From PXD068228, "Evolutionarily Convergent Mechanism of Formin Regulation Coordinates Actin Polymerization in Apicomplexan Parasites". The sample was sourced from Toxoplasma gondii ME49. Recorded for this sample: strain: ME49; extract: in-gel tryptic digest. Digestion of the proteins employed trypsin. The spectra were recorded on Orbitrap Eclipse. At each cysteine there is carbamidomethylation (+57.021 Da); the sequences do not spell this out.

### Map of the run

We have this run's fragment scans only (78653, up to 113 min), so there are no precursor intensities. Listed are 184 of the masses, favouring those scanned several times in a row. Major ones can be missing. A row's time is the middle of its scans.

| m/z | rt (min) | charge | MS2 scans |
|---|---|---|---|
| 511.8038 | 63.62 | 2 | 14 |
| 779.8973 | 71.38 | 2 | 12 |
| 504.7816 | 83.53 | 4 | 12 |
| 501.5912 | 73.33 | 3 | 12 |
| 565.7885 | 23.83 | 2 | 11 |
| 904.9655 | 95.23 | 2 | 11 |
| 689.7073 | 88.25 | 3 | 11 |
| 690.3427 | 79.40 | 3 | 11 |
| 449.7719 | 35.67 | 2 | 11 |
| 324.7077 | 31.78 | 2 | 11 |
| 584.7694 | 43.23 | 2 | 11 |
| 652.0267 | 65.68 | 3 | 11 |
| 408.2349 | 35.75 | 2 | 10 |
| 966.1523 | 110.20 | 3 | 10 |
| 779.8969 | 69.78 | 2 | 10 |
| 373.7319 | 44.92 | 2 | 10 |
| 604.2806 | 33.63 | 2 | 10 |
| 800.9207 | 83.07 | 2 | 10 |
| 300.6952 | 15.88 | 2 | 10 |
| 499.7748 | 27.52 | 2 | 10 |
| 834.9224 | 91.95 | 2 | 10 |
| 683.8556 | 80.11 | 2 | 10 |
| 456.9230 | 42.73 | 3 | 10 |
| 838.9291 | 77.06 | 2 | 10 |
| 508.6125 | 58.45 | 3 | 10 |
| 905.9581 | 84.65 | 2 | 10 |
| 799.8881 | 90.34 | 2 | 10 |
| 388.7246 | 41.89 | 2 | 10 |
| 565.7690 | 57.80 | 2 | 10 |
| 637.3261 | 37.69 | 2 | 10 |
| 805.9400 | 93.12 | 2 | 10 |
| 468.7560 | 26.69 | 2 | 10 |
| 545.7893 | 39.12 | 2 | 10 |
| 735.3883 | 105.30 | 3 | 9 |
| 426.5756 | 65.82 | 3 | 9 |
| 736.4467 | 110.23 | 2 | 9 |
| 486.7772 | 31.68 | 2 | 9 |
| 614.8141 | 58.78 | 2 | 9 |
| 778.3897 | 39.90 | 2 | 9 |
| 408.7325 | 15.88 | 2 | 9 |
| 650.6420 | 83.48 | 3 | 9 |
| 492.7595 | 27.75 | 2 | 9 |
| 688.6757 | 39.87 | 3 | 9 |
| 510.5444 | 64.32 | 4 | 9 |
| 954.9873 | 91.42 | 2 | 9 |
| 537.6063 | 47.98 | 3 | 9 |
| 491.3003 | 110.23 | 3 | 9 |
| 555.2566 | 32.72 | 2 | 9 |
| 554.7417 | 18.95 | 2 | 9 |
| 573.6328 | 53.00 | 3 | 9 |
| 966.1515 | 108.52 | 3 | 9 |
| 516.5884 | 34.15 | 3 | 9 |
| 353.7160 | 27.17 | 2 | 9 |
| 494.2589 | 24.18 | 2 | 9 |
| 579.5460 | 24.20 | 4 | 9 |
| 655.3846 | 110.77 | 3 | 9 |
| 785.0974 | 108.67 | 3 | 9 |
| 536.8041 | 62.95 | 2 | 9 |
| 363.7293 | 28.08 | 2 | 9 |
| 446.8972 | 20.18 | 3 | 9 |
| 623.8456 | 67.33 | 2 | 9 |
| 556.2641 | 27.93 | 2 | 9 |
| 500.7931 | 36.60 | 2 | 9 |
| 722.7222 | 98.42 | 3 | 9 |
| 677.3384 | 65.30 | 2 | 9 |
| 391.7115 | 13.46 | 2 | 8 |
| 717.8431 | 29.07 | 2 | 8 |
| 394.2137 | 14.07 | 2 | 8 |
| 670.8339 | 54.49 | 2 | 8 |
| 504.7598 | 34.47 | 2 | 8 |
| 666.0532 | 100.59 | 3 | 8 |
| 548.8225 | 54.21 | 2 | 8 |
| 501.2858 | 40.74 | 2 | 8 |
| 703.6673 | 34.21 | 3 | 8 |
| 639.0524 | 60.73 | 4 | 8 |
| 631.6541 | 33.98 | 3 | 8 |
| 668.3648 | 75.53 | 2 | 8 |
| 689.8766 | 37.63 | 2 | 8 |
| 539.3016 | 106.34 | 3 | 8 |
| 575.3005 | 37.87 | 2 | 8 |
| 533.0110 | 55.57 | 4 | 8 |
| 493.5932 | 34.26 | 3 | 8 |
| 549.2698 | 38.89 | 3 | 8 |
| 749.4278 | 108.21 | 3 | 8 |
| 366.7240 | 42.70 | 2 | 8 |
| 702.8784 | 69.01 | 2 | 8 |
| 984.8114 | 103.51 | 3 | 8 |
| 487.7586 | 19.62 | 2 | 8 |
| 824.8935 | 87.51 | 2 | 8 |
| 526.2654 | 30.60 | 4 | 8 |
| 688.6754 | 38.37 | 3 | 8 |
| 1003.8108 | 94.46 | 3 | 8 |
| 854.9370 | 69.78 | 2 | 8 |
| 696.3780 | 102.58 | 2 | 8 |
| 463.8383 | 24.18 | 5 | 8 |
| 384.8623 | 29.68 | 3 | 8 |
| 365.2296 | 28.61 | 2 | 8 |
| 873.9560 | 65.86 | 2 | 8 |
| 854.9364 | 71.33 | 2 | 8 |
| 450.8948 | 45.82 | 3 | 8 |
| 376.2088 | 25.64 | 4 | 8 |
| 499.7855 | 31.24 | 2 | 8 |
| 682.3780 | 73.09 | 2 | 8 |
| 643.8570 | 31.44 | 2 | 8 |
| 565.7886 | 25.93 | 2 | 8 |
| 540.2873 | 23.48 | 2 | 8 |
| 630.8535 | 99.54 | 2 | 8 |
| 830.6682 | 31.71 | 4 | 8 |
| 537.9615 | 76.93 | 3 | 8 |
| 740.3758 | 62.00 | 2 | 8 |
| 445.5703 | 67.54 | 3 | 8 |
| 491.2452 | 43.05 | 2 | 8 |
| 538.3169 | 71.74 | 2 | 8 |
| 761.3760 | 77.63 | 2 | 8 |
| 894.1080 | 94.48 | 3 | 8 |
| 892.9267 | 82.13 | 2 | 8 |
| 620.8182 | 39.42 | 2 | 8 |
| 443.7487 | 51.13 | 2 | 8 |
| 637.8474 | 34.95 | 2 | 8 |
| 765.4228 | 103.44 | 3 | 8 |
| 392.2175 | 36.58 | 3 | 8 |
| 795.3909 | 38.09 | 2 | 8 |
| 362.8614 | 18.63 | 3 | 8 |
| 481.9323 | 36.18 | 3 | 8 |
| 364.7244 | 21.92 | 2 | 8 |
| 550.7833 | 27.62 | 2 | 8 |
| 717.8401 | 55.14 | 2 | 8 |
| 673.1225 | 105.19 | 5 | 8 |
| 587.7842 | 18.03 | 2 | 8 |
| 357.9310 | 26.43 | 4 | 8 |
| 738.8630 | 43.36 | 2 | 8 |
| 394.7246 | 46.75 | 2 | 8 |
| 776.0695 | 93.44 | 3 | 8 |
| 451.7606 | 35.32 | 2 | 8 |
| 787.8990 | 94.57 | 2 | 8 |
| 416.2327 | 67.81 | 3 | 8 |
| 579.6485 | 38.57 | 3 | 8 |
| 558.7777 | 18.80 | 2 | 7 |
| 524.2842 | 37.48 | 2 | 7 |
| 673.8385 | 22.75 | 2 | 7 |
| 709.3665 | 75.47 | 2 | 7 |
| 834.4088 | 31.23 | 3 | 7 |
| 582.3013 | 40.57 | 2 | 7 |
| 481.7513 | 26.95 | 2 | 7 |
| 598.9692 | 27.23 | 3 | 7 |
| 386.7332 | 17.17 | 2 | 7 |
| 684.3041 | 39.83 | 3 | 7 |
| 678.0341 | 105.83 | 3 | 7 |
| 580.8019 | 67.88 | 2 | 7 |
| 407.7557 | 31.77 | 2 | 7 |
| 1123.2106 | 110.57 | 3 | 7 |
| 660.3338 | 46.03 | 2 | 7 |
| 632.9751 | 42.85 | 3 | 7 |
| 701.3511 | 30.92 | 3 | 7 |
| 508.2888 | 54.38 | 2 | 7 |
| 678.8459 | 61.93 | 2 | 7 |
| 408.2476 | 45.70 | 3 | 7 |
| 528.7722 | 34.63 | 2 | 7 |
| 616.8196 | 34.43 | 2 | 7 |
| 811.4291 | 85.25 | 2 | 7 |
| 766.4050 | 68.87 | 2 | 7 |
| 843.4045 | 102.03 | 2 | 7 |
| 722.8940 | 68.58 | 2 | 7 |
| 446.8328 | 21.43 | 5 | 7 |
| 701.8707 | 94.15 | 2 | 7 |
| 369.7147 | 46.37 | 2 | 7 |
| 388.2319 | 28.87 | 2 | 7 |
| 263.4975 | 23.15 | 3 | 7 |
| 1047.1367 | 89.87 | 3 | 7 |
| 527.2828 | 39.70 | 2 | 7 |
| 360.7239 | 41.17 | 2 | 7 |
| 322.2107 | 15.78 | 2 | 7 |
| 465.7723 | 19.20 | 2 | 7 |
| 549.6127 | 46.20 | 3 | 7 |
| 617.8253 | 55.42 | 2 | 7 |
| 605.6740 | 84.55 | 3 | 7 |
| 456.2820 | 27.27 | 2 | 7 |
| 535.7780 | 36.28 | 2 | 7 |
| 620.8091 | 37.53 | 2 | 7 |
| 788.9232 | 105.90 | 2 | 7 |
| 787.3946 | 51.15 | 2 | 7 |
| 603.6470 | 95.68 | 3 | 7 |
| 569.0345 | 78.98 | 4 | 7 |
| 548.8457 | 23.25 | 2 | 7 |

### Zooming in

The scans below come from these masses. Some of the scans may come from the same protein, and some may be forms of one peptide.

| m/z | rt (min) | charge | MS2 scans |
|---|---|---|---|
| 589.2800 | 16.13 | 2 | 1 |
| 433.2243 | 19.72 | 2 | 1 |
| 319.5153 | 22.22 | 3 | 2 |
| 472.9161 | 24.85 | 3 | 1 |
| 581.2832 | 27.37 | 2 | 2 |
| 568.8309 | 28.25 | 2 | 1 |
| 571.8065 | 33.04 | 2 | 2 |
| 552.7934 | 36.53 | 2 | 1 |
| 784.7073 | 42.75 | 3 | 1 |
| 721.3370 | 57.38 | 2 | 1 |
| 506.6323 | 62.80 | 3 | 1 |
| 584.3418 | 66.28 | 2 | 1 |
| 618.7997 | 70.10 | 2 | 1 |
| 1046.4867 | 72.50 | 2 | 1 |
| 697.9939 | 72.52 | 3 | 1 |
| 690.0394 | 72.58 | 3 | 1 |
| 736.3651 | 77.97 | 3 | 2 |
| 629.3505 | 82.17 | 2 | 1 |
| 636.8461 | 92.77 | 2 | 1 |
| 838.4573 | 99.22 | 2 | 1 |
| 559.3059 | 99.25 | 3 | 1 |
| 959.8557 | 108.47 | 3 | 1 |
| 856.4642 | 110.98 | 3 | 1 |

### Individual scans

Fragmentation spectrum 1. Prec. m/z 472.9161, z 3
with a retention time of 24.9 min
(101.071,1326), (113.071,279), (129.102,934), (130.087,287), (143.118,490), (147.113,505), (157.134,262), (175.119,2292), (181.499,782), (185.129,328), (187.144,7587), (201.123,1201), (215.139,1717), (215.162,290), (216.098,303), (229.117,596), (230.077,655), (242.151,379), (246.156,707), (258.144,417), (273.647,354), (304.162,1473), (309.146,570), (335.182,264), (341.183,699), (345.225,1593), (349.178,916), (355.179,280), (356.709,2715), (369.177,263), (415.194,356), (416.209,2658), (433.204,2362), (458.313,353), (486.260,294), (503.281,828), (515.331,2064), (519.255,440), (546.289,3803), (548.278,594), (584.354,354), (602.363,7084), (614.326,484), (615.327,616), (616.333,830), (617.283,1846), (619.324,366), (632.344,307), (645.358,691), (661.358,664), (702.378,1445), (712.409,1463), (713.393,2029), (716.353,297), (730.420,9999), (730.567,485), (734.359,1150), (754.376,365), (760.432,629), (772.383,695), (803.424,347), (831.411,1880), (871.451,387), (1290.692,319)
What each peak is: 175.12 y1, 304.16 y2, 433.20 y3, 546.29 y4, 273.65 y4++, 645.36 y5, 702.38 y6, 803.42 y7, 486.26 b4, 772.38 b7, 871.45 b8, 415.19 y3-H2O, 349.18 b6-H2O++, 754.38 b7-H2O, 258.14 internal TGV, 101.07 imm. Q
First choice: KLDEQTGVIEER (confidence 99%)
Protein: Dynein heavy chain, cytoplasmic (TGME49_294550, S8FCG7)
Probably co-isolated: TLQSGIVAR [z=2] - 215.14 b2, 246.16 y2, 345.23 y3, 515.33 y5, 602.36 y6, 730.42 y7

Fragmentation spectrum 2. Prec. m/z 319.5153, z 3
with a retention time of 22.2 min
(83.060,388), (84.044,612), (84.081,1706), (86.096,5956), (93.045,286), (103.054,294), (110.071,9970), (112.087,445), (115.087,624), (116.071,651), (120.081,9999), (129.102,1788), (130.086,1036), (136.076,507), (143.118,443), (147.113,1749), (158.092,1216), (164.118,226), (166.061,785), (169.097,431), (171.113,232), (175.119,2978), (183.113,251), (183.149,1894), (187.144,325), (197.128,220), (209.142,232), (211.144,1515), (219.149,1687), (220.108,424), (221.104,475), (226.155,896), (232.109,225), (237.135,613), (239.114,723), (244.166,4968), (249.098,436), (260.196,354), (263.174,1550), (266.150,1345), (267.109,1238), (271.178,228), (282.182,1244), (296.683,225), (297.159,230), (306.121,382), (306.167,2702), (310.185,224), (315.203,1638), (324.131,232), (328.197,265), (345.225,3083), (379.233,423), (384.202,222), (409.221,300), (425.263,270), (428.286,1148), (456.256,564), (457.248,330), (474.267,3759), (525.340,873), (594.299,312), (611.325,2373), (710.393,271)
What each peak is: 175.12 y1, 345.23 y3, 474.27 y4, 611.33 y5, 306.17 y5++, 710.39 y6, 158.09 y1-NH3, 271.18 y2-NH3, 456.26 y4-H2O, 297.16 y5-H2O++, 594.30 b5-H2O, 219.15 a2, 143.12 internal GL-CO, 171.11 internal GL, 209.14 internal VH-CO, 237.14 internal VH, 239.11 internal HE-CO, 249.10 internal HE-H2O, 267.11 internal HE, 306.12 internal HEG-H2O, 324.13 internal HEG, 384.20 internal FVH, 84.04 imm. E-H2O, 86.10 imm. L/I, 110.07 imm. H, 112.09 imm. R-NH3, 120.08 imm. F
First choice: VFVHEGLR (confidence 99%)
Protein: Dynein heavy chain, cytoplasmic (TGME49_294550, S8FCG7)

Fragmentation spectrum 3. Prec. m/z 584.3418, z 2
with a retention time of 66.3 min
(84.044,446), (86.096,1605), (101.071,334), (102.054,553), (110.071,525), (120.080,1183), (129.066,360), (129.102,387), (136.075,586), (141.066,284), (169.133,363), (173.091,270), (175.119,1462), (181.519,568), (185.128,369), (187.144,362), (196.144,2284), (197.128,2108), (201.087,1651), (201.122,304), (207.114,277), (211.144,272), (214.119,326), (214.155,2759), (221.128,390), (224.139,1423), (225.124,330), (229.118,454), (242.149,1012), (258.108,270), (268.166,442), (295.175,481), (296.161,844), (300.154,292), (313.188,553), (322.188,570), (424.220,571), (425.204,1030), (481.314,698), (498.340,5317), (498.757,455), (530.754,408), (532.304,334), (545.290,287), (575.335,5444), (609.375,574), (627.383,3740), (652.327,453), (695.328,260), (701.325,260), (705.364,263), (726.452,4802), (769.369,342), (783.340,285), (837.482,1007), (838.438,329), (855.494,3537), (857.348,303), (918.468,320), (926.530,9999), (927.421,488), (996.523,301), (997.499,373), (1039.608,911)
What each peak is: 175.12 y1, 498.34 y4, 627.38 y5, 726.45 y6, 855.49 y7, 926.53 y8, 1039.61 y9, 242.15 b2, 313.19 b3, 481.31 y4-NH3, 609.38 y5-H2O, 837.48 y7-H2O, 224.14 b2-H2O, 225.12 b2-NH3, 295.18 b3-H2O, 296.16 b3-NH3, 424.22 b4-H2O, 425.20 b4-NH3, 652.33 b6-H2O, 101.07 a1, 214.16 a2, 575.34 parent-H2O++, 173.09 internal AE-CO, 185.13 internal LA, 201.09 internal AE, 201.12 internal EV-CO, 211.14 internal PL, 229.12 internal EV, 300.15 internal AEV, 84.04 imm. E-H2O, 86.10 imm. L/I, 102.05 imm. E
First choice: QLAEVEPLLR (confidence 99%)
Protein: Dynein heavy chain, cytoplasmic (TGME49_294550, S8FCG7)

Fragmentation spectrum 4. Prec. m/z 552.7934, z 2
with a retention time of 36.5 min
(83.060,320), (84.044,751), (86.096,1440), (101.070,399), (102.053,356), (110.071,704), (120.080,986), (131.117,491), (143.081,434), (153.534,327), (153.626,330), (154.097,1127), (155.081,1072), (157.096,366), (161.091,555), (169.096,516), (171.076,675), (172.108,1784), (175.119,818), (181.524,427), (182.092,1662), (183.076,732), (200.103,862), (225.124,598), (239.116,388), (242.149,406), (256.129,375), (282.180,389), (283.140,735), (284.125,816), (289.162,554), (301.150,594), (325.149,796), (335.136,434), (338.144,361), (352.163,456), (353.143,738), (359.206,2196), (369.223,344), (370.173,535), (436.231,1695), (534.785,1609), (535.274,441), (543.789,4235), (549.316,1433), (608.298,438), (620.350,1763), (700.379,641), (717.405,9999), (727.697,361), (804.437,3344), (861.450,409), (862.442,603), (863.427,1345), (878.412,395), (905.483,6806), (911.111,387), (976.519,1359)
What each peak is: 175.12 y1, 289.16 y2, 436.23 y3, 549.32 y4, 620.35 y5, 717.41 y6, 359.21 y6++, 804.44 y7, 905.48 y8, 976.52 y9, 200.10 b2, 301.15 b3, 700.38 y6-NH3, 182.09 b2-H2O, 183.08 b2-NH3, 283.14 b3-H2O, 284.13 b3-NH3, 370.17 b4-H2O, 101.07 a1, 172.11 a2, 543.79 parent-H2O++, 169.10 internal PA, 256.13 internal SPA, 282.18 internal PAL, 84.04 imm. Q-NH3, 86.10 imm. L/I, 120.08 imm. F
First choice: QATSPALFNR (confidence 99%)
Protein: Dynein heavy chain, cytoplasmic (TGME49_294550, S8FCG7)

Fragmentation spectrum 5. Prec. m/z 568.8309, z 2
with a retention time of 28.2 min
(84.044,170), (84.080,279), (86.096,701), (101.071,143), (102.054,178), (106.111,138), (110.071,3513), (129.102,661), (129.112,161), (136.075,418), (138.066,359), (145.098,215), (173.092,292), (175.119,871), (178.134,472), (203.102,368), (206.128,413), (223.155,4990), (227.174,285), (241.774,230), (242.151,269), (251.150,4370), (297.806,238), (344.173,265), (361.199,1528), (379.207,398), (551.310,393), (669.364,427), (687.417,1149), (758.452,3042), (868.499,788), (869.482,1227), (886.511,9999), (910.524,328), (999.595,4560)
What each peak is: 175.12 y1, 687.42 y6, 758.45 y7, 886.51 y8, 999.60 y9, 251.15 b2, 379.21 b3, 868.50 y8-H2O, 869.48 y8-NH3, 361.20 b3-H2O, 223.16 a2, 242.15 internal LQ, 84.04 imm. Q-NH3, 86.10 imm. L/I, 101.07 imm. Q, 110.07 imm. H, 129.11 imm. R
First choice: HLQAGLQTLR (confidence 99%)
Protein: Dynein heavy chain, cytoplasmic (TGME49_294550, S8FCG7)

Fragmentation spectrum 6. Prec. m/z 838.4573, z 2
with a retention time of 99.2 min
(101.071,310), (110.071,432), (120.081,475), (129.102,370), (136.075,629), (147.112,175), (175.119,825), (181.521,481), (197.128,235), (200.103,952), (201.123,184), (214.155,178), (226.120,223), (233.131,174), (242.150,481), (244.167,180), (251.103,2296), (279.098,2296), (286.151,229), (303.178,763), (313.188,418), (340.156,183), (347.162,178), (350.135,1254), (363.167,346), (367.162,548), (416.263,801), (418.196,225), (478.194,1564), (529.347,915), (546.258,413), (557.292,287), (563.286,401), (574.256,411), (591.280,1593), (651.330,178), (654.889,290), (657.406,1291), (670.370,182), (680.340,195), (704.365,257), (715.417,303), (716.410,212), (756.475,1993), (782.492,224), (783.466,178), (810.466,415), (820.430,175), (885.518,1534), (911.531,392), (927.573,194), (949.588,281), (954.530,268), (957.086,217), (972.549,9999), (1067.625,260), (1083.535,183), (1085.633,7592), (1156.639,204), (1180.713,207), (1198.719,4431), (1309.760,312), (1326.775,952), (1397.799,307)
What each peak is: 175.12 y1, 303.18 y2, 416.26 y3, 529.35 y4, 657.41 y5, 756.48 y6, 885.52 y7, 972.55 y8, 1085.63 y9, 1198.72 y10, 1326.78 y11, 279.10 b2, 350.14 b3, 478.19 b4, 591.28 b5, 704.37 b6, 286.15 y2-NH3, 954.53 y8-H2O, 1067.63 y9-H2O, 1180.71 y10-H2O, 1309.76 y11-NH3, 654.89 y11-H2O++, 574.26 b5-NH3, 251.10 a2, 563.29 a5, 200.10 internal AQ, 201.12 internal IS, 214.16 internal QL-CO, 242.15 internal QL, 313.19 internal AQL, 363.17 internal YAQ, 101.07 imm. Q, 136.08 imm. Y
First choice: DYAQLISEVQLIQR (confidence 99%)
Protein: Dynein heavy chain, cytoplasmic (TGME49_294550, S8FCG7)

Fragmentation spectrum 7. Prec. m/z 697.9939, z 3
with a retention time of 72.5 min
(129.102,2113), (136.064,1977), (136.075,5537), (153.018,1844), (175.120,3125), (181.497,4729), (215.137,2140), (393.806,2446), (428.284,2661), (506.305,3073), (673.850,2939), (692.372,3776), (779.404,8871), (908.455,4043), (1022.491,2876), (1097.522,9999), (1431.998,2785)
What each peak is: 175.12 y1, 506.31 y4, 692.37 y6, 779.40 y7, 908.46 y8, 1022.49 y9, 136.08 imm. Y
First choice: AAYGSGEYLASNESGEIFAR (confidence 90%)
Protein: Dynein heavy chain, cytoplasmic (TGME49_294550, S8FCG7)

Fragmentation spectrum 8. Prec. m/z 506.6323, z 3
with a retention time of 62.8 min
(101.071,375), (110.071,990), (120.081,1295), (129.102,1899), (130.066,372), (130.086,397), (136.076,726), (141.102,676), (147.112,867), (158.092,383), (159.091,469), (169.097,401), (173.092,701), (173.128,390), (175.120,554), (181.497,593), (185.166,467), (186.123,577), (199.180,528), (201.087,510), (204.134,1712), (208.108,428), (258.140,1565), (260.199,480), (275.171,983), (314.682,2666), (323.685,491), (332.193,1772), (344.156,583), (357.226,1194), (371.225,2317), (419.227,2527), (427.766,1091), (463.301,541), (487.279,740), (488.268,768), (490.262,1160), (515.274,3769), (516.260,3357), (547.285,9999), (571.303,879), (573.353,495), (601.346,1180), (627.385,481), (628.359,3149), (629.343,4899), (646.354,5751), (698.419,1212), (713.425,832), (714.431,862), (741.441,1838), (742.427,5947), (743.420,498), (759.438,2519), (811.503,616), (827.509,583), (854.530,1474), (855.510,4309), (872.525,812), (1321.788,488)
What each peak is: 147.11 y1, 204.13 y2, 275.17 y3, 332.19 y4, 419.23 y5, 490.26 y6, 547.29 y7, 646.35 y8, 323.69 b6++, 759.44 b7, 872.53 b8, 129.10 y1-H2O, 130.09 y1-NH3, 186.12 y2-H2O, 258.14 y3-NH3, 208.11 b2-H2O, 515.27 b5-H2O, 516.26 b5-NH3, 628.36 b6-H2O, 629.34 b6-NH3, 314.68 b6-H2O++, 741.44 b7-H2O, 742.43 b7-NH3, 371.23 b7-H2O++, 854.53 b8-H2O, 855.51 b8-NH3, 427.77 b8-H2O++, 101.07 a1, 110.07 imm. H
First choice: QPLGHLLLVGASGAGK (confidence 99%)
Protein: Dynein heavy chain, cytoplasmic (TGME49_294550, S8FCG7)

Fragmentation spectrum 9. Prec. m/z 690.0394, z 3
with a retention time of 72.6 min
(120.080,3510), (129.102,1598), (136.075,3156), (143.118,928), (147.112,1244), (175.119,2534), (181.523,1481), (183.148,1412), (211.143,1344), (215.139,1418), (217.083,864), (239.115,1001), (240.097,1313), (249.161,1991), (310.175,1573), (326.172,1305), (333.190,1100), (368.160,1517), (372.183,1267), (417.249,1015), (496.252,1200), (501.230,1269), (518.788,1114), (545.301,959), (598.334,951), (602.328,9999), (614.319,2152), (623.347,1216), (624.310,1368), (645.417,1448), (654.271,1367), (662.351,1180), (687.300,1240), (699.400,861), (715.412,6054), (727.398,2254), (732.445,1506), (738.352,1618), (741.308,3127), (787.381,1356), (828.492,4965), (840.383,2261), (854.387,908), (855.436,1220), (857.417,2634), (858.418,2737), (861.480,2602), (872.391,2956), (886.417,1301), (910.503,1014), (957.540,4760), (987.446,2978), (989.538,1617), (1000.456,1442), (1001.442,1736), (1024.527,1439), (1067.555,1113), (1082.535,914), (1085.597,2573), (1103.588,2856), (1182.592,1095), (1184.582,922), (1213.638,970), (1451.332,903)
What each peak is: 175.12 y1, 417.25 y3, 545.30 y4, 602.33 y5, 715.41 y6, 828.49 y7, 957.54 y8, 1085.60 y9, 1213.64 y10, 372.18 b3, 501.23 b4, 614.32 b5, 727.40 b6, 598.33 y10-H2O++, 662.35 y11-H2O++, 699.40 a6
First choice: NKEELLQQQELIGQLER (confidence 99%)
Protein: Dynein heavy chain, cytoplasmic (TGME49_294550, S8FCG7)
Probably co-isolated: GIDFHSSQPLFVSGGDDYK [z=3] - 147.11 y1, 310.18 y2, 654.27 y6, 741.31 y7, 872.39 b8, 987.45 y9

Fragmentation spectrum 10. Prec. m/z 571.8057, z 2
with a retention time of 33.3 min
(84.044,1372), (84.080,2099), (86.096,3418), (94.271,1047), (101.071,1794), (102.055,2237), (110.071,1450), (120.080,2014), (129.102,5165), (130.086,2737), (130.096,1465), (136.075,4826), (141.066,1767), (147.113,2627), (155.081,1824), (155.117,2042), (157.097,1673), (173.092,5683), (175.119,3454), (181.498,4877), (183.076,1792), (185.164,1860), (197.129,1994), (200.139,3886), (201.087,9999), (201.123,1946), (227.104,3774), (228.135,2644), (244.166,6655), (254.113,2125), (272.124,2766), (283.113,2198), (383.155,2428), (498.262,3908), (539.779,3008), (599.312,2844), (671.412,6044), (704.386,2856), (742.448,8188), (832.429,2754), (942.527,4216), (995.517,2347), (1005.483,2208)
What each peak is: 147.11 y1, 244.17 y2, 671.41 y6, 742.45 y7, 942.53 y9, 201.09 b2, 272.12 b3, 129.10 y1-H2O, 130.09 y1-NH3, 183.08 b2-H2O, 254.11 b3-H2O, 383.16 b4-H2O, 102.06 a1, 173.09 a2, 200.14 internal NI-CO, 201.12 internal VT, 228.14 internal NI, 84.04 imm. E-H2O, 84.08 imm. K-NH3, 86.10 imm. L/I
First choice: EAAEAVTNIPK (confidence 99%)
Protein: Dynein heavy chain, cytoplasmic (TGME49_294550, S8FCG7)

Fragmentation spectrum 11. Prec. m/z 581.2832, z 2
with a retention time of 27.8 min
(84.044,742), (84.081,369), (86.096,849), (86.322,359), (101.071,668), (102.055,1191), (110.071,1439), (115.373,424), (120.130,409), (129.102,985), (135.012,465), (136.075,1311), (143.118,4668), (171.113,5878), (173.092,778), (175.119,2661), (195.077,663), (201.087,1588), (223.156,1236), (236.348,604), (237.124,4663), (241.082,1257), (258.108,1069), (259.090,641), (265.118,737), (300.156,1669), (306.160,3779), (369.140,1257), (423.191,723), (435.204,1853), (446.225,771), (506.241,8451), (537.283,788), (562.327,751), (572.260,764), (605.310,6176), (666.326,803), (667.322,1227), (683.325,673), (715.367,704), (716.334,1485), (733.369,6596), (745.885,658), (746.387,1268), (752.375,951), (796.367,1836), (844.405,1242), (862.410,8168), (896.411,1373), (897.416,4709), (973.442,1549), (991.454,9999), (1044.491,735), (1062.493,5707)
What each peak is: 175.12 y1, 306.16 y2, 435.20 y3, 506.24 y4, 605.31 y5, 733.37 y6, 862.41 y7, 991.45 y8, 1062.49 y9, 171.11 b2, 300.16 b3, 716.33 y6-NH3, 844.41 y7-H2O, 423.19 y7-NH3++, 973.44 y8-H2O, 143.12 a2, 173.09 internal AE-CO, 201.09 internal AE, 258.11 internal EQ, 84.04 imm. E-H2O, 101.07 imm. Q, 102.06 imm. E
First choice: VAEEQVAEMR (confidence 99%)
Protein: Dynein heavy chain, cytoplasmic (TGME49_294550, S8FCG7)

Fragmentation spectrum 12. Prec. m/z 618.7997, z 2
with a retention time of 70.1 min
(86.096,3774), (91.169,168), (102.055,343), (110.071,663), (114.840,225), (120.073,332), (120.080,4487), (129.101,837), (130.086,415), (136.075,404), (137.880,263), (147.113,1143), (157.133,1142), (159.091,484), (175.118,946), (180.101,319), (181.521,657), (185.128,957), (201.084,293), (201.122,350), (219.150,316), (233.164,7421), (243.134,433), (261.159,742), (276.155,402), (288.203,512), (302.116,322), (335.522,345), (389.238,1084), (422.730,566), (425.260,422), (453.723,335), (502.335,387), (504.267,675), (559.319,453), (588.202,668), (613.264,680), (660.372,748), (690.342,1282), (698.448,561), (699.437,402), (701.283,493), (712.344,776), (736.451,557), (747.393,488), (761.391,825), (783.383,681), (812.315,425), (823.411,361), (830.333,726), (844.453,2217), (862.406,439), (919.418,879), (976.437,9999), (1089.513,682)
What each peak is: 147.11 y1, 276.16 y2, 389.24 y3, 504.27 y4, 690.34 y5, 862.41 y7, 919.42 y8, 976.44 y9, 1089.51 y10, 261.16 b2, 129.10 y1-H2O, 130.09 y1-NH3, 830.33 b8-H2O, 233.16 a2, 243.13 internal LE, 302.12 internal DW, 86.10 imm. L/I, 102.06 imm. E, 120.08 imm. F, 159.09 imm. W
First choice: FIGGGDWDLEK (confidence 99%)
Protein: Dynein heavy chain, cytoplasmic (TGME49_294550, S8FCG7)

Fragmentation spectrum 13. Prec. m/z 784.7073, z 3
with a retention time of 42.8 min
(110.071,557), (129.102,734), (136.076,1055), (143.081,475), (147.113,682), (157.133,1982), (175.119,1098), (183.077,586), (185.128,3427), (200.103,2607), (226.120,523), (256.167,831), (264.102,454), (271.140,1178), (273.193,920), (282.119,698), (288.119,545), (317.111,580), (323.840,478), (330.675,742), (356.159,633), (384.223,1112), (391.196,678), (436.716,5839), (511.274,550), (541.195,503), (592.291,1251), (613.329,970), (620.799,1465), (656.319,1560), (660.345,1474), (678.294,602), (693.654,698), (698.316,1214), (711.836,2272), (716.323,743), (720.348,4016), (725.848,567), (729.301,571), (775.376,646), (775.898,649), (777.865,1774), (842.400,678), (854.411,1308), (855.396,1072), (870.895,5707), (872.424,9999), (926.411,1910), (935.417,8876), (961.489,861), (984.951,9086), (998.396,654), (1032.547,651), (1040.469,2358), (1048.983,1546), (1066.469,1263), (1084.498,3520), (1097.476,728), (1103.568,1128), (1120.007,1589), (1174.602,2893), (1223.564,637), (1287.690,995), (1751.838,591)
What each peak is: 175.12 y1, 660.35 y5, 330.68 y5++, 775.38 y6, 872.42 y7, 436.72 y7++, 592.29 y10++, 620.80 y11++, 656.32 y12++, 720.35 y13++, 777.87 y14++, 870.90 y16++, 935.42 y17++, 984.95 y18++, 1048.98 y19++, 1084.50 y20++, 1120.01 y21++, 185.13 b2, 256.17 b3, 384.22 b4, 854.41 y7-H2O, 855.40 y7-NH3, 1223.56 y11-NH3, 711.84 y13-NH3++, 926.41 y17-H2O++, 1040.47 y19-NH3++, 157.13 a2, 143.08 internal AA, 200.10 internal AQ, 226.12 internal AGP, 271.14 internal AAQ, 698.32 internal PDEEAR
First choice: LAAQVEGEDQAGPVDPDEEARR (confidence 99%)
Protein: Dynein heavy chain, cytoplasmic (TGME49_294550, S8FCG7)

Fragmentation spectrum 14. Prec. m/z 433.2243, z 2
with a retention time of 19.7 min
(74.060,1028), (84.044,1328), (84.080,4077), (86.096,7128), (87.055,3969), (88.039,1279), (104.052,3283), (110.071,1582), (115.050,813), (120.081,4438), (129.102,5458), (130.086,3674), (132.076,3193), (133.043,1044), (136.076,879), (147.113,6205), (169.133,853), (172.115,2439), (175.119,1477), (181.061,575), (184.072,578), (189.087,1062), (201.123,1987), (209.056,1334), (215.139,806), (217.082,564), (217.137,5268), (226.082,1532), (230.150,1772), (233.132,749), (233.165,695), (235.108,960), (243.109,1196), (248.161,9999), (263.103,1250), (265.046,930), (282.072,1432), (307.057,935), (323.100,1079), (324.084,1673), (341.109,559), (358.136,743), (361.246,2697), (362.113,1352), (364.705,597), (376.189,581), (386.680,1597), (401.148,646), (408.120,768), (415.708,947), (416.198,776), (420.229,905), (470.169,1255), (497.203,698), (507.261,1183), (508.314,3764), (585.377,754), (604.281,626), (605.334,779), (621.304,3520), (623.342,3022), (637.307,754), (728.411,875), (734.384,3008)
What each peak is: 147.11 y1, 248.16 y2, 361.25 y3, 508.31 y4, 623.34 y5, 243.11 b2, 358.14 b3, 129.10 y1-H2O, 130.09 y1-NH3, 230.15 y2-H2O, 605.33 y5-H2O, 226.08 b2-NH3, 341.11 b3-NH3, 87.06 a1, 215.14 internal IT, 235.11 internal DF-CO, 263.10 internal DF, 376.19 internal DFI, 74.06 imm. T, 84.04 imm. Q-NH3, 84.08 imm. K-NH3, 86.10 imm. L/I, 88.04 imm. D, 120.08 imm. F
First choice: NQDFITK (confidence 99%)
Protein: Dynein heavy chain, cytoplasmic (TGME49_294550, S8FCG7)

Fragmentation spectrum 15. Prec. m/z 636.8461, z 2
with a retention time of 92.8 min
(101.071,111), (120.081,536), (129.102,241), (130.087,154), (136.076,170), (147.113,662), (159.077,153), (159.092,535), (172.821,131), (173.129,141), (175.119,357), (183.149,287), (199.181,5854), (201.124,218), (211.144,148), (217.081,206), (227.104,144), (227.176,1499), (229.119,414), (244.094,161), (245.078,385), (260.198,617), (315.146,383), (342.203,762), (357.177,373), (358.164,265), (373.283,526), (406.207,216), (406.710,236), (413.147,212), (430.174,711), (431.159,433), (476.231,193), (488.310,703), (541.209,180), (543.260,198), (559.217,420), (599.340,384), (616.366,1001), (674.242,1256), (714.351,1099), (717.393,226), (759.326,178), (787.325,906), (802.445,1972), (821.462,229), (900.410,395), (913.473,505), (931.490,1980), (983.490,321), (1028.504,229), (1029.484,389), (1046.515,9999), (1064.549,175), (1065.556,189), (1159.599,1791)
What each peak is: 147.11 y1, 260.20 y2, 373.28 y3, 488.31 y4, 616.37 y5, 802.45 y6, 931.49 y7, 1046.52 y8, 1159.60 y9, 227.18 b2, 342.20 b3, 900.41 b7, 129.10 y1-H2O, 130.09 y1-NH3, 599.34 y5-NH3, 913.47 y7-H2O, 1028.50 y8-H2O, 1029.48 y8-NH3, 199.18 a2, 201.12 internal LD-CO, 217.08 internal DE-CO, 229.12 internal LD, 244.09 internal QD, 245.08 internal DE, 315.15 internal WQ, 357.18 internal QDI, 358.16 internal LDE, 413.15 internal DEW-H2O, 430.17 internal WQD, 431.16 internal DEW, 543.26 internal WQDI, 559.22 internal DEWQ, 101.07 imm. Q, 159.09 imm. W
First choice: LLDEWQDILK (confidence 99%)
Protein: Dynein heavy chain, cytoplasmic (TGME49_294550, S8FCG7)

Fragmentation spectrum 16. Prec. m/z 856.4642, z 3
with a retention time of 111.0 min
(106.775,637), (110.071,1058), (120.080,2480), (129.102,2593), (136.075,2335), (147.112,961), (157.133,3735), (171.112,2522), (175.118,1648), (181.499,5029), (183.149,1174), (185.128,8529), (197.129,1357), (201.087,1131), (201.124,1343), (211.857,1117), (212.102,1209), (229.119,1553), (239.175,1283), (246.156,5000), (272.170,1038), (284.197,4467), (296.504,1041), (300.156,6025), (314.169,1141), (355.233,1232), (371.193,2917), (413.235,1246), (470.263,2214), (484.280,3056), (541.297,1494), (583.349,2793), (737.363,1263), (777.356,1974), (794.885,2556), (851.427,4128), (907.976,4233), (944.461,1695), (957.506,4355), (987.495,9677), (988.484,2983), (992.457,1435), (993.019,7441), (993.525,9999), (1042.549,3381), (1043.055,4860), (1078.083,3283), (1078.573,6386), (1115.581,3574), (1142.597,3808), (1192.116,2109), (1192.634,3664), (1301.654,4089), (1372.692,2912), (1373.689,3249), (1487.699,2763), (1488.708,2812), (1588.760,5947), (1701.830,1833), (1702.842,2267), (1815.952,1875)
What each peak is: 175.12 y1, 246.16 y2, 777.36 y6, 987.50 y8, 1115.58 y9, 1301.65 y11, 1372.69 y12, 1487.70 y13, 1588.76 y14, 794.89 y14++, 1701.83 y15, 851.43 y15++, 907.98 y16++, 957.51 y17++, 993.02 y18++, 1042.55 y19++, 1078.08 y20++, 1142.60 y21++, 1192.12 y22++, 185.13 b2, 284.20 b3, 413.24 b4, 484.28 b5, 583.35 b6, 157.13 a2, 171.11 internal AV, 201.09 internal EA, 201.12 internal VE-CO, 229.12 internal VE, 300.16 internal AVE, 371.19 internal AVEA, 993.53 y18++ isotope, 1043.06 y19++ isotope, 1373.69 y12 isotope, 1488.71 y13 isotope, 1702.84 y15 isotope
First choice: IAVEAVAVLITDAGEKPLTWEDAR (confidence 99%)
Protein: Dynein heavy chain, cytoplasmic (TGME49_294550, S8FCG7)

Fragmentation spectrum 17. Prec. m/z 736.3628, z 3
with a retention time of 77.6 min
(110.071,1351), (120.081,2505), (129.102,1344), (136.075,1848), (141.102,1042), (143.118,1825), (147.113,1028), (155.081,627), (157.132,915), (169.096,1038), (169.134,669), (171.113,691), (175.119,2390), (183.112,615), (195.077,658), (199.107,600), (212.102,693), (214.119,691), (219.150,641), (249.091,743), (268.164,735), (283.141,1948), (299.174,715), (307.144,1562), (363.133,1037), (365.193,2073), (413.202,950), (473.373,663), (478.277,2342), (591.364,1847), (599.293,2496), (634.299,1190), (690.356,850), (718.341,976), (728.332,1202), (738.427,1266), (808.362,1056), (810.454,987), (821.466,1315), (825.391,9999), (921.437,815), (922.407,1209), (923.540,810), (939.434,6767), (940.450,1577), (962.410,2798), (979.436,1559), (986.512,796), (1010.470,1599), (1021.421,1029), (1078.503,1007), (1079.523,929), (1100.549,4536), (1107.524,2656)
What each peak is: 175.12 y1, 599.29 y4, 728.33 y5, 825.39 y6, 413.20 y6++, 939.43 y7, 1010.47 y8, 1107.52 y9, 365.19 b3, 478.28 b4, 591.36 b5, 738.43 b6, 986.51 b8, 1100.55 b9, 808.36 y6-NH3, 922.41 y7-NH3, 821.47 b7-H2O, 141.10 internal PA-CO, 169.10 internal PA, 212.10 internal NP, 249.09 internal TM(+15.99), 283.14 internal NPA, 363.13 internal TM(+15.99)N, 110.07 imm. H, 120.08 imm. F, 136.08 imm. Y
First choice: NLHIIFTM(+15.99)NPANPEFYNR (confidence 99%)
Protein: Dynein heavy chain, cytoplasmic (TGME49_294550, S8FCG7)

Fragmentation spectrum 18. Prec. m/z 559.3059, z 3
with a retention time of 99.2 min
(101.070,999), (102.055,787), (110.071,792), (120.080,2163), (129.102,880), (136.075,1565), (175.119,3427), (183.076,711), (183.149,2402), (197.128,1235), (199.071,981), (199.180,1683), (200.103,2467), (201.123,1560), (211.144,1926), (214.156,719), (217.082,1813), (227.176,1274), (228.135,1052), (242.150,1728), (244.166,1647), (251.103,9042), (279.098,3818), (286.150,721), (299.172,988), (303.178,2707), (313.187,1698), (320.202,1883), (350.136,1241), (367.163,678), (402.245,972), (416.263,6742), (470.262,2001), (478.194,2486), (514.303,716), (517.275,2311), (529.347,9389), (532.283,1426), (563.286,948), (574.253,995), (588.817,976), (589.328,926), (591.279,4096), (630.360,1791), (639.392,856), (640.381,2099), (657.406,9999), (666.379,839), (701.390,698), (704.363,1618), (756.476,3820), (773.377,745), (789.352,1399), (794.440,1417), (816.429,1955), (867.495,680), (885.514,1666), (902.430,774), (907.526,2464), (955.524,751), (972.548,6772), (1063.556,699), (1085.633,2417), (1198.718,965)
Same neutral mass as scan 6, in a different charge state and at about the same time. Recurring here: that scan's y3, y4, y5, y6, y7, y8, y9 and y10.
What each peak is: 175.12 y1, 303.18 y2, 416.26 y3, 529.35 y4, 657.41 y5, 756.48 y6, 885.51 y7, 972.55 y8, 1085.63 y9, 1198.72 y10, 279.10 b2, 350.14 b3, 478.19 b4, 591.28 b5, 704.36 b6, 286.15 y2-NH3, 640.38 y5-NH3, 955.52 y8-NH3, 574.25 b5-NH3, 773.38 b7-H2O, 902.43 b8-H2O, 251.10 a2, 563.29 a5, 199.07 internal SE-H2O, 199.18 internal LI-CO, 200.10 internal AQ, 201.12 internal IS, 214.16 internal QL-CO, 217.08 internal SE, 227.18 internal LI, 228.14 internal VQ, 242.15 internal QL, 313.19 internal AQL, 470.26 internal EVQL, 101.07 imm. Q, 102.06 imm. E, 136.08 imm. Y
First choice: DYAQLISEVQLIQR (confidence 99%)
Protein: Dynein heavy chain, cytoplasmic (TGME49_294550, S8FCG7)

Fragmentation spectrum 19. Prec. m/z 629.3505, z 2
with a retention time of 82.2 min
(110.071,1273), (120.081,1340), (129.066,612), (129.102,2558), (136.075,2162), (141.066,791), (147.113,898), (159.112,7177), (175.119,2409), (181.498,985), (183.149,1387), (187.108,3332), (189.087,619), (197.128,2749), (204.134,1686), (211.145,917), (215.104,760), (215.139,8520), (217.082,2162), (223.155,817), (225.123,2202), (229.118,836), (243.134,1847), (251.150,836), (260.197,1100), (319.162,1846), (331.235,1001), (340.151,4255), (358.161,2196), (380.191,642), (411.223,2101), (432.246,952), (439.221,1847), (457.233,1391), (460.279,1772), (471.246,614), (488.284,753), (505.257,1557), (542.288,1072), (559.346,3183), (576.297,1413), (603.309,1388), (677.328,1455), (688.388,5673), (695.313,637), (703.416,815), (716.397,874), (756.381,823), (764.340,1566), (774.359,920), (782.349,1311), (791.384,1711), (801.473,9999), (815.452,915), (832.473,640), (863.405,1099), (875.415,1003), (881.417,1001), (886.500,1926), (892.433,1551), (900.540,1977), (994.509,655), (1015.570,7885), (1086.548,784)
What each peak is: 147.11 y1, 260.20 y2, 331.24 y3, 460.28 y4, 559.35 y5, 688.39 y6, 801.47 y7, 900.54 y8, 1015.57 y9, 243.13 b2, 358.16 b3, 457.23 b4, 129.10 y1-H2O, 225.12 b2-H2O, 340.15 b3-H2O, 439.22 b4-H2O, 215.14 a2, 187.11 internal DV-CO, 215.10 internal DV, 229.12 internal ID, 471.25 internal LEVE
First choice: EIDVLEVEALK (confidence 99%)
Protein: Dynein heavy chain, cytoplasmic (TGME49_294550, S8FCG7)

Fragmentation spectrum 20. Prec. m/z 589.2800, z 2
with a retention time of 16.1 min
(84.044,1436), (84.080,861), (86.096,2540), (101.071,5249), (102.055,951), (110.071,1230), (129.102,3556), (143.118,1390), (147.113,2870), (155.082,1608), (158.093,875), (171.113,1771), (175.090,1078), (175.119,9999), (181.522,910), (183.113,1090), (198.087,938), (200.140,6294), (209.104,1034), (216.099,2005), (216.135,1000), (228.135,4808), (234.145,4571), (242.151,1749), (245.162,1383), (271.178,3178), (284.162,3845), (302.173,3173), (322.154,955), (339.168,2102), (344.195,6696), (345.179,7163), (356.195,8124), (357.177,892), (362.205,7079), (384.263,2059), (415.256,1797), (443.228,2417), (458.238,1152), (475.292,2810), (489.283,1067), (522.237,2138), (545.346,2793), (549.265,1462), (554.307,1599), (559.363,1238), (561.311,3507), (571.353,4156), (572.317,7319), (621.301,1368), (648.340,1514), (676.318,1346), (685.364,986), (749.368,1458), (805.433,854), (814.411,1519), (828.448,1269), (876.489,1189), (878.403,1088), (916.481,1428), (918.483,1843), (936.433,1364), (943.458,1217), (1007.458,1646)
Compared with scan 11, this peptide measures about 15.99 Da heavier. Recurring here: scan 11's b2 and y1. Shifted by that mass: scan 11's y2 to 322.15, y4 to 522.24, y5 to 621.30, y6 to 749.37, y7 to 878.40.
What each peak is: 175.12 y1, 322.15 y2, 522.24 y4, 621.30 y5, 749.37 y6, 878.40 y7, 1007.46 y8, 171.11 b2, 158.09 y1-NH3, 458.24 y4-CH4SO, 685.36 y6-CH4SO, 814.41 y7-CH4SO, 143.12 a2, 84.04 imm. E-H2O, 101.07 imm. Q, 102.06 imm. E
First choice: VAEEQVAEM(+15.99)R (confidence 90%)
Protein: Dynein heavy chain, cytoplasmic (TGME49_294550, S8FCG7)

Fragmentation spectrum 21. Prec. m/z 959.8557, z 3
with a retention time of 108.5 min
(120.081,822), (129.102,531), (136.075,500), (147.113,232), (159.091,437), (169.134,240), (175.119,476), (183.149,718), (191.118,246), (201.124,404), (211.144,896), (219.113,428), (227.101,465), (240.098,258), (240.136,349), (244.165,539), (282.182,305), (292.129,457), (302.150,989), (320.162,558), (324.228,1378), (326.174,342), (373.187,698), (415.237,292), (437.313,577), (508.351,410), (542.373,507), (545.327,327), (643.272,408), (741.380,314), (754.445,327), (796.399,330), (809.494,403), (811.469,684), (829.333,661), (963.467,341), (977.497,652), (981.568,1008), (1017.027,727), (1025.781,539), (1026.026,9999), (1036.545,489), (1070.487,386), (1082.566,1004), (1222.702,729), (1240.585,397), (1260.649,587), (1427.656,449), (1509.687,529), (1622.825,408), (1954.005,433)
What each peak is: 147.11 y1, 244.17 y2, 542.37 y5, 754.45 y7, 811.47 y8, 981.57 y10, 1222.70 y13, 977.50 y20++, 1026.03 y21++, 1082.57 y22++, 219.11 b2, 320.16 b3, 1954.01 b20, 129.10 y1-H2O, 1017.03 y21-H2O++, 302.15 b3-H2O, 373.19 b4-H2O, 809.49 b8-H2O, 191.12 a2, 183.15 internal PI-CO, 211.14 internal PI, 227.10 internal PE, 282.18 internal API, 324.23 internal PIL, 437.31 internal PILL, 643.27 internal PPEGFD, 120.08 imm. F
First choice: AFTAPILLPPEGFDADAAVGLGPDLGKPK (confidence 90%)
Protein: Dynein heavy chain, cytoplasmic (TGME49_294550, S8FCG7)

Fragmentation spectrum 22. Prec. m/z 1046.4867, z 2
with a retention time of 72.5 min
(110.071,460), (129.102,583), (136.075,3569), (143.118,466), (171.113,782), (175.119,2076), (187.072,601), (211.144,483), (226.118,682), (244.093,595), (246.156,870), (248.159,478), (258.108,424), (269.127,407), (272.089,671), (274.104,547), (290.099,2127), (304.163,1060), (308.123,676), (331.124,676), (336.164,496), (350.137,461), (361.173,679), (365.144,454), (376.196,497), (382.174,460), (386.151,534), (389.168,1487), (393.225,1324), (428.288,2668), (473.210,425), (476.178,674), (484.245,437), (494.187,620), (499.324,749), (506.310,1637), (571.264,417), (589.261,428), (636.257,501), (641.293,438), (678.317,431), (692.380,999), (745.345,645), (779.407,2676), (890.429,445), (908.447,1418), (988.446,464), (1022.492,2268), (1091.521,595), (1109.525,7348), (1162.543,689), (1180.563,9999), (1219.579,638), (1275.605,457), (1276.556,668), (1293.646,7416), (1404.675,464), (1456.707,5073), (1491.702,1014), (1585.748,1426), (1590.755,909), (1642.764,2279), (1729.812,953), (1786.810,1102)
The same neutral mass as scan 7, in a different charge state and at about the same time. The peaks in common include that scan's y1, y4, y6, y7, y8 and y9.
What each peak is: 175.12 y1, 246.16 y2, 393.23 y3, 506.31 y4, 692.38 y6, 779.41 y7, 908.45 y8, 1022.49 y9, 1109.53 y10, 1180.56 y11, 1293.65 y12, 1456.71 y13, 1585.75 y14, 1642.76 y15, 1729.81 y16, 1786.81 y17, 636.26 b7, 376.20 y3-NH3, 890.43 y8-H2O, 1091.52 y10-H2O, 1162.54 y11-H2O, 187.07 internal GE, 244.09 internal NE, 274.10 internal SGE, 308.12 internal YGS, 331.12 internal SNE, 350.14 internal GEY, 365.14 internal YGSG, 136.08 imm. Y
First choice: AAYGSGEYLASNESGEIFAR (confidence 99%)
Protein: Dynein heavy chain, cytoplasmic (TGME49_294550, S8FCG7)

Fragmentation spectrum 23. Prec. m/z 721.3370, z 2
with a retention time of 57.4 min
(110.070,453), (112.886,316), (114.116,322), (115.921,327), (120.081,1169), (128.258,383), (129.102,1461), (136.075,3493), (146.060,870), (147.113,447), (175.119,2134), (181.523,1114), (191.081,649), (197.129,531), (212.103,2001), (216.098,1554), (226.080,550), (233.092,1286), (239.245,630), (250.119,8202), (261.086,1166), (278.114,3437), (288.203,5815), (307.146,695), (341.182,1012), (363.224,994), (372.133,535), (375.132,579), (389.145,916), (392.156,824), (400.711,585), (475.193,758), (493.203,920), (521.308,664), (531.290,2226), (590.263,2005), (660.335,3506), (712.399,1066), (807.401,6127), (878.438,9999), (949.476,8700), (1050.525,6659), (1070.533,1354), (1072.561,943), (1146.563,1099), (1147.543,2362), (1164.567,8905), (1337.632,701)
What each peak is: 175.12 y1, 288.20 y2, 531.29 y4, 660.34 y5, 807.40 y6, 878.44 y7, 949.48 y8, 1050.53 y9, 1164.57 y10, 278.11 b2, 392.16 b3, 493.20 b4, 1146.56 y10-H2O, 1147.54 y10-NH3, 261.09 b2-NH3, 375.13 b3-NH3, 475.19 b4-H2O, 250.12 a2, 216.10 internal NT, 120.08 imm. F, 136.08 imm. Y
First choice: NYNTAAFEQDLR (confidence 99%)
Protein: Dynein heavy chain, cytoplasmic (TGME49_294550, S8FCG7)

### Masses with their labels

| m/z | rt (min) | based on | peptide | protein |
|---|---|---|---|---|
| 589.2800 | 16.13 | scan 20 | VAEEQVAEM(+15.99)R | Dynein heavy chain, cytoplasmic (S8FCG7) |
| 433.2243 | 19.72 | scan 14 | NQDFITK | Dynein heavy chain, cytoplasmic (S8FCG7) |
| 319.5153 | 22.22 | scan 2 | VFVHEGLR | Dynein heavy chain, cytoplasmic (S8FCG7) |
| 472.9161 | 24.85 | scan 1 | KLDEQTGVIEER | Dynein heavy chain, cytoplasmic (S8FCG7) |
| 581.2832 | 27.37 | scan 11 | VAEEQVAEMR | Dynein heavy chain, cytoplasmic (S8FCG7) |
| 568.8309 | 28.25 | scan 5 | HLQAGLQTLR | Dynein heavy chain, cytoplasmic (S8FCG7) |
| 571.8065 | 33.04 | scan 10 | EAAEAVTNIPK | Dynein heavy chain, cytoplasmic (S8FCG7) |
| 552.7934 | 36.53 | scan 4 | QATSPALFNR | Dynein heavy chain, cytoplasmic (S8FCG7) |
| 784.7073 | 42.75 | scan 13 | LAAQVEGEDQAGPVDPDEEARR | Dynein heavy chain, cytoplasmic (S8FCG7) |
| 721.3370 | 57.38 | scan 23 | NYNTAAFEQDLR | Dynein heavy chain, cytoplasmic (S8FCG7) |
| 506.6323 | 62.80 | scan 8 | QPLGHLLLVGASGAGK | Dynein heavy chain, cytoplasmic (S8FCG7) |
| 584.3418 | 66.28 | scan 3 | QLAEVEPLLR | Dynein heavy chain, cytoplasmic (S8FCG7) |
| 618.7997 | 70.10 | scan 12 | FIGGGDWDLEK | Dynein heavy chain, cytoplasmic (S8FCG7) |
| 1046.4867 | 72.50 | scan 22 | AAYGSGEYLASNESGEIFAR | Dynein heavy chain, cytoplasmic (S8FCG7) |
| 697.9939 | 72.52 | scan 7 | AAYGSGEYLASNESGEIFAR | Dynein heavy chain, cytoplasmic (S8FCG7) |
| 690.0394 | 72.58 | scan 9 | NKEELLQQQELIGQLER | Dynein heavy chain, cytoplasmic (S8FCG7) |
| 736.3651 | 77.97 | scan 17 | NLHIIFTM(+15.99)NPANPEFYNR | Dynein heavy chain, cytoplasmic (S8FCG7) |
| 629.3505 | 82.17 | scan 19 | EIDVLEVEALK | Dynein heavy chain, cytoplasmic (S8FCG7) |
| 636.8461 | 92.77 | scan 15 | LLDEWQDILK | Dynein heavy chain, cytoplasmic (S8FCG7) |
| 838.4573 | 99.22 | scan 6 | DYAQLISEVQLIQR | Dynein heavy chain, cytoplasmic (S8FCG7) |
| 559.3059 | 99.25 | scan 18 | DYAQLISEVQLIQR | Dynein heavy chain, cytoplasmic (S8FCG7) |
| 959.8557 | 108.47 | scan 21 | AFTAPILLPPEGFDADAAVGLGPDLGKPK | Dynein heavy chain, cytoplasmic (S8FCG7) |
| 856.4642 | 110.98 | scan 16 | IAVEAVAVLITDAGEKPLTWEDAR | Dynein heavy chain, cytoplasmic (S8FCG7) |

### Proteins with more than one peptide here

- Scans 1, 2, 3, 4, 5, 6, 7, 8, 9, 10, 11, 12, 13, 14, 15, 16, 17, 18, 19, 20, 21, 22 and 23: 20 peptides of Dynein heavy chain, cytoplasmic (TGME49_294550, S8FCG7). These scans cover residues 2992-2999, 3095-3110, 3133-3144, 3202-3221, 3229-3256, 3276-3326, 3386-3405, 3449-3460, 3467-3487, 3505-3528, 3533-3539, 3560-3570, 3604-3631, 3639-3652 and 3717-3726 of its 4974 residues.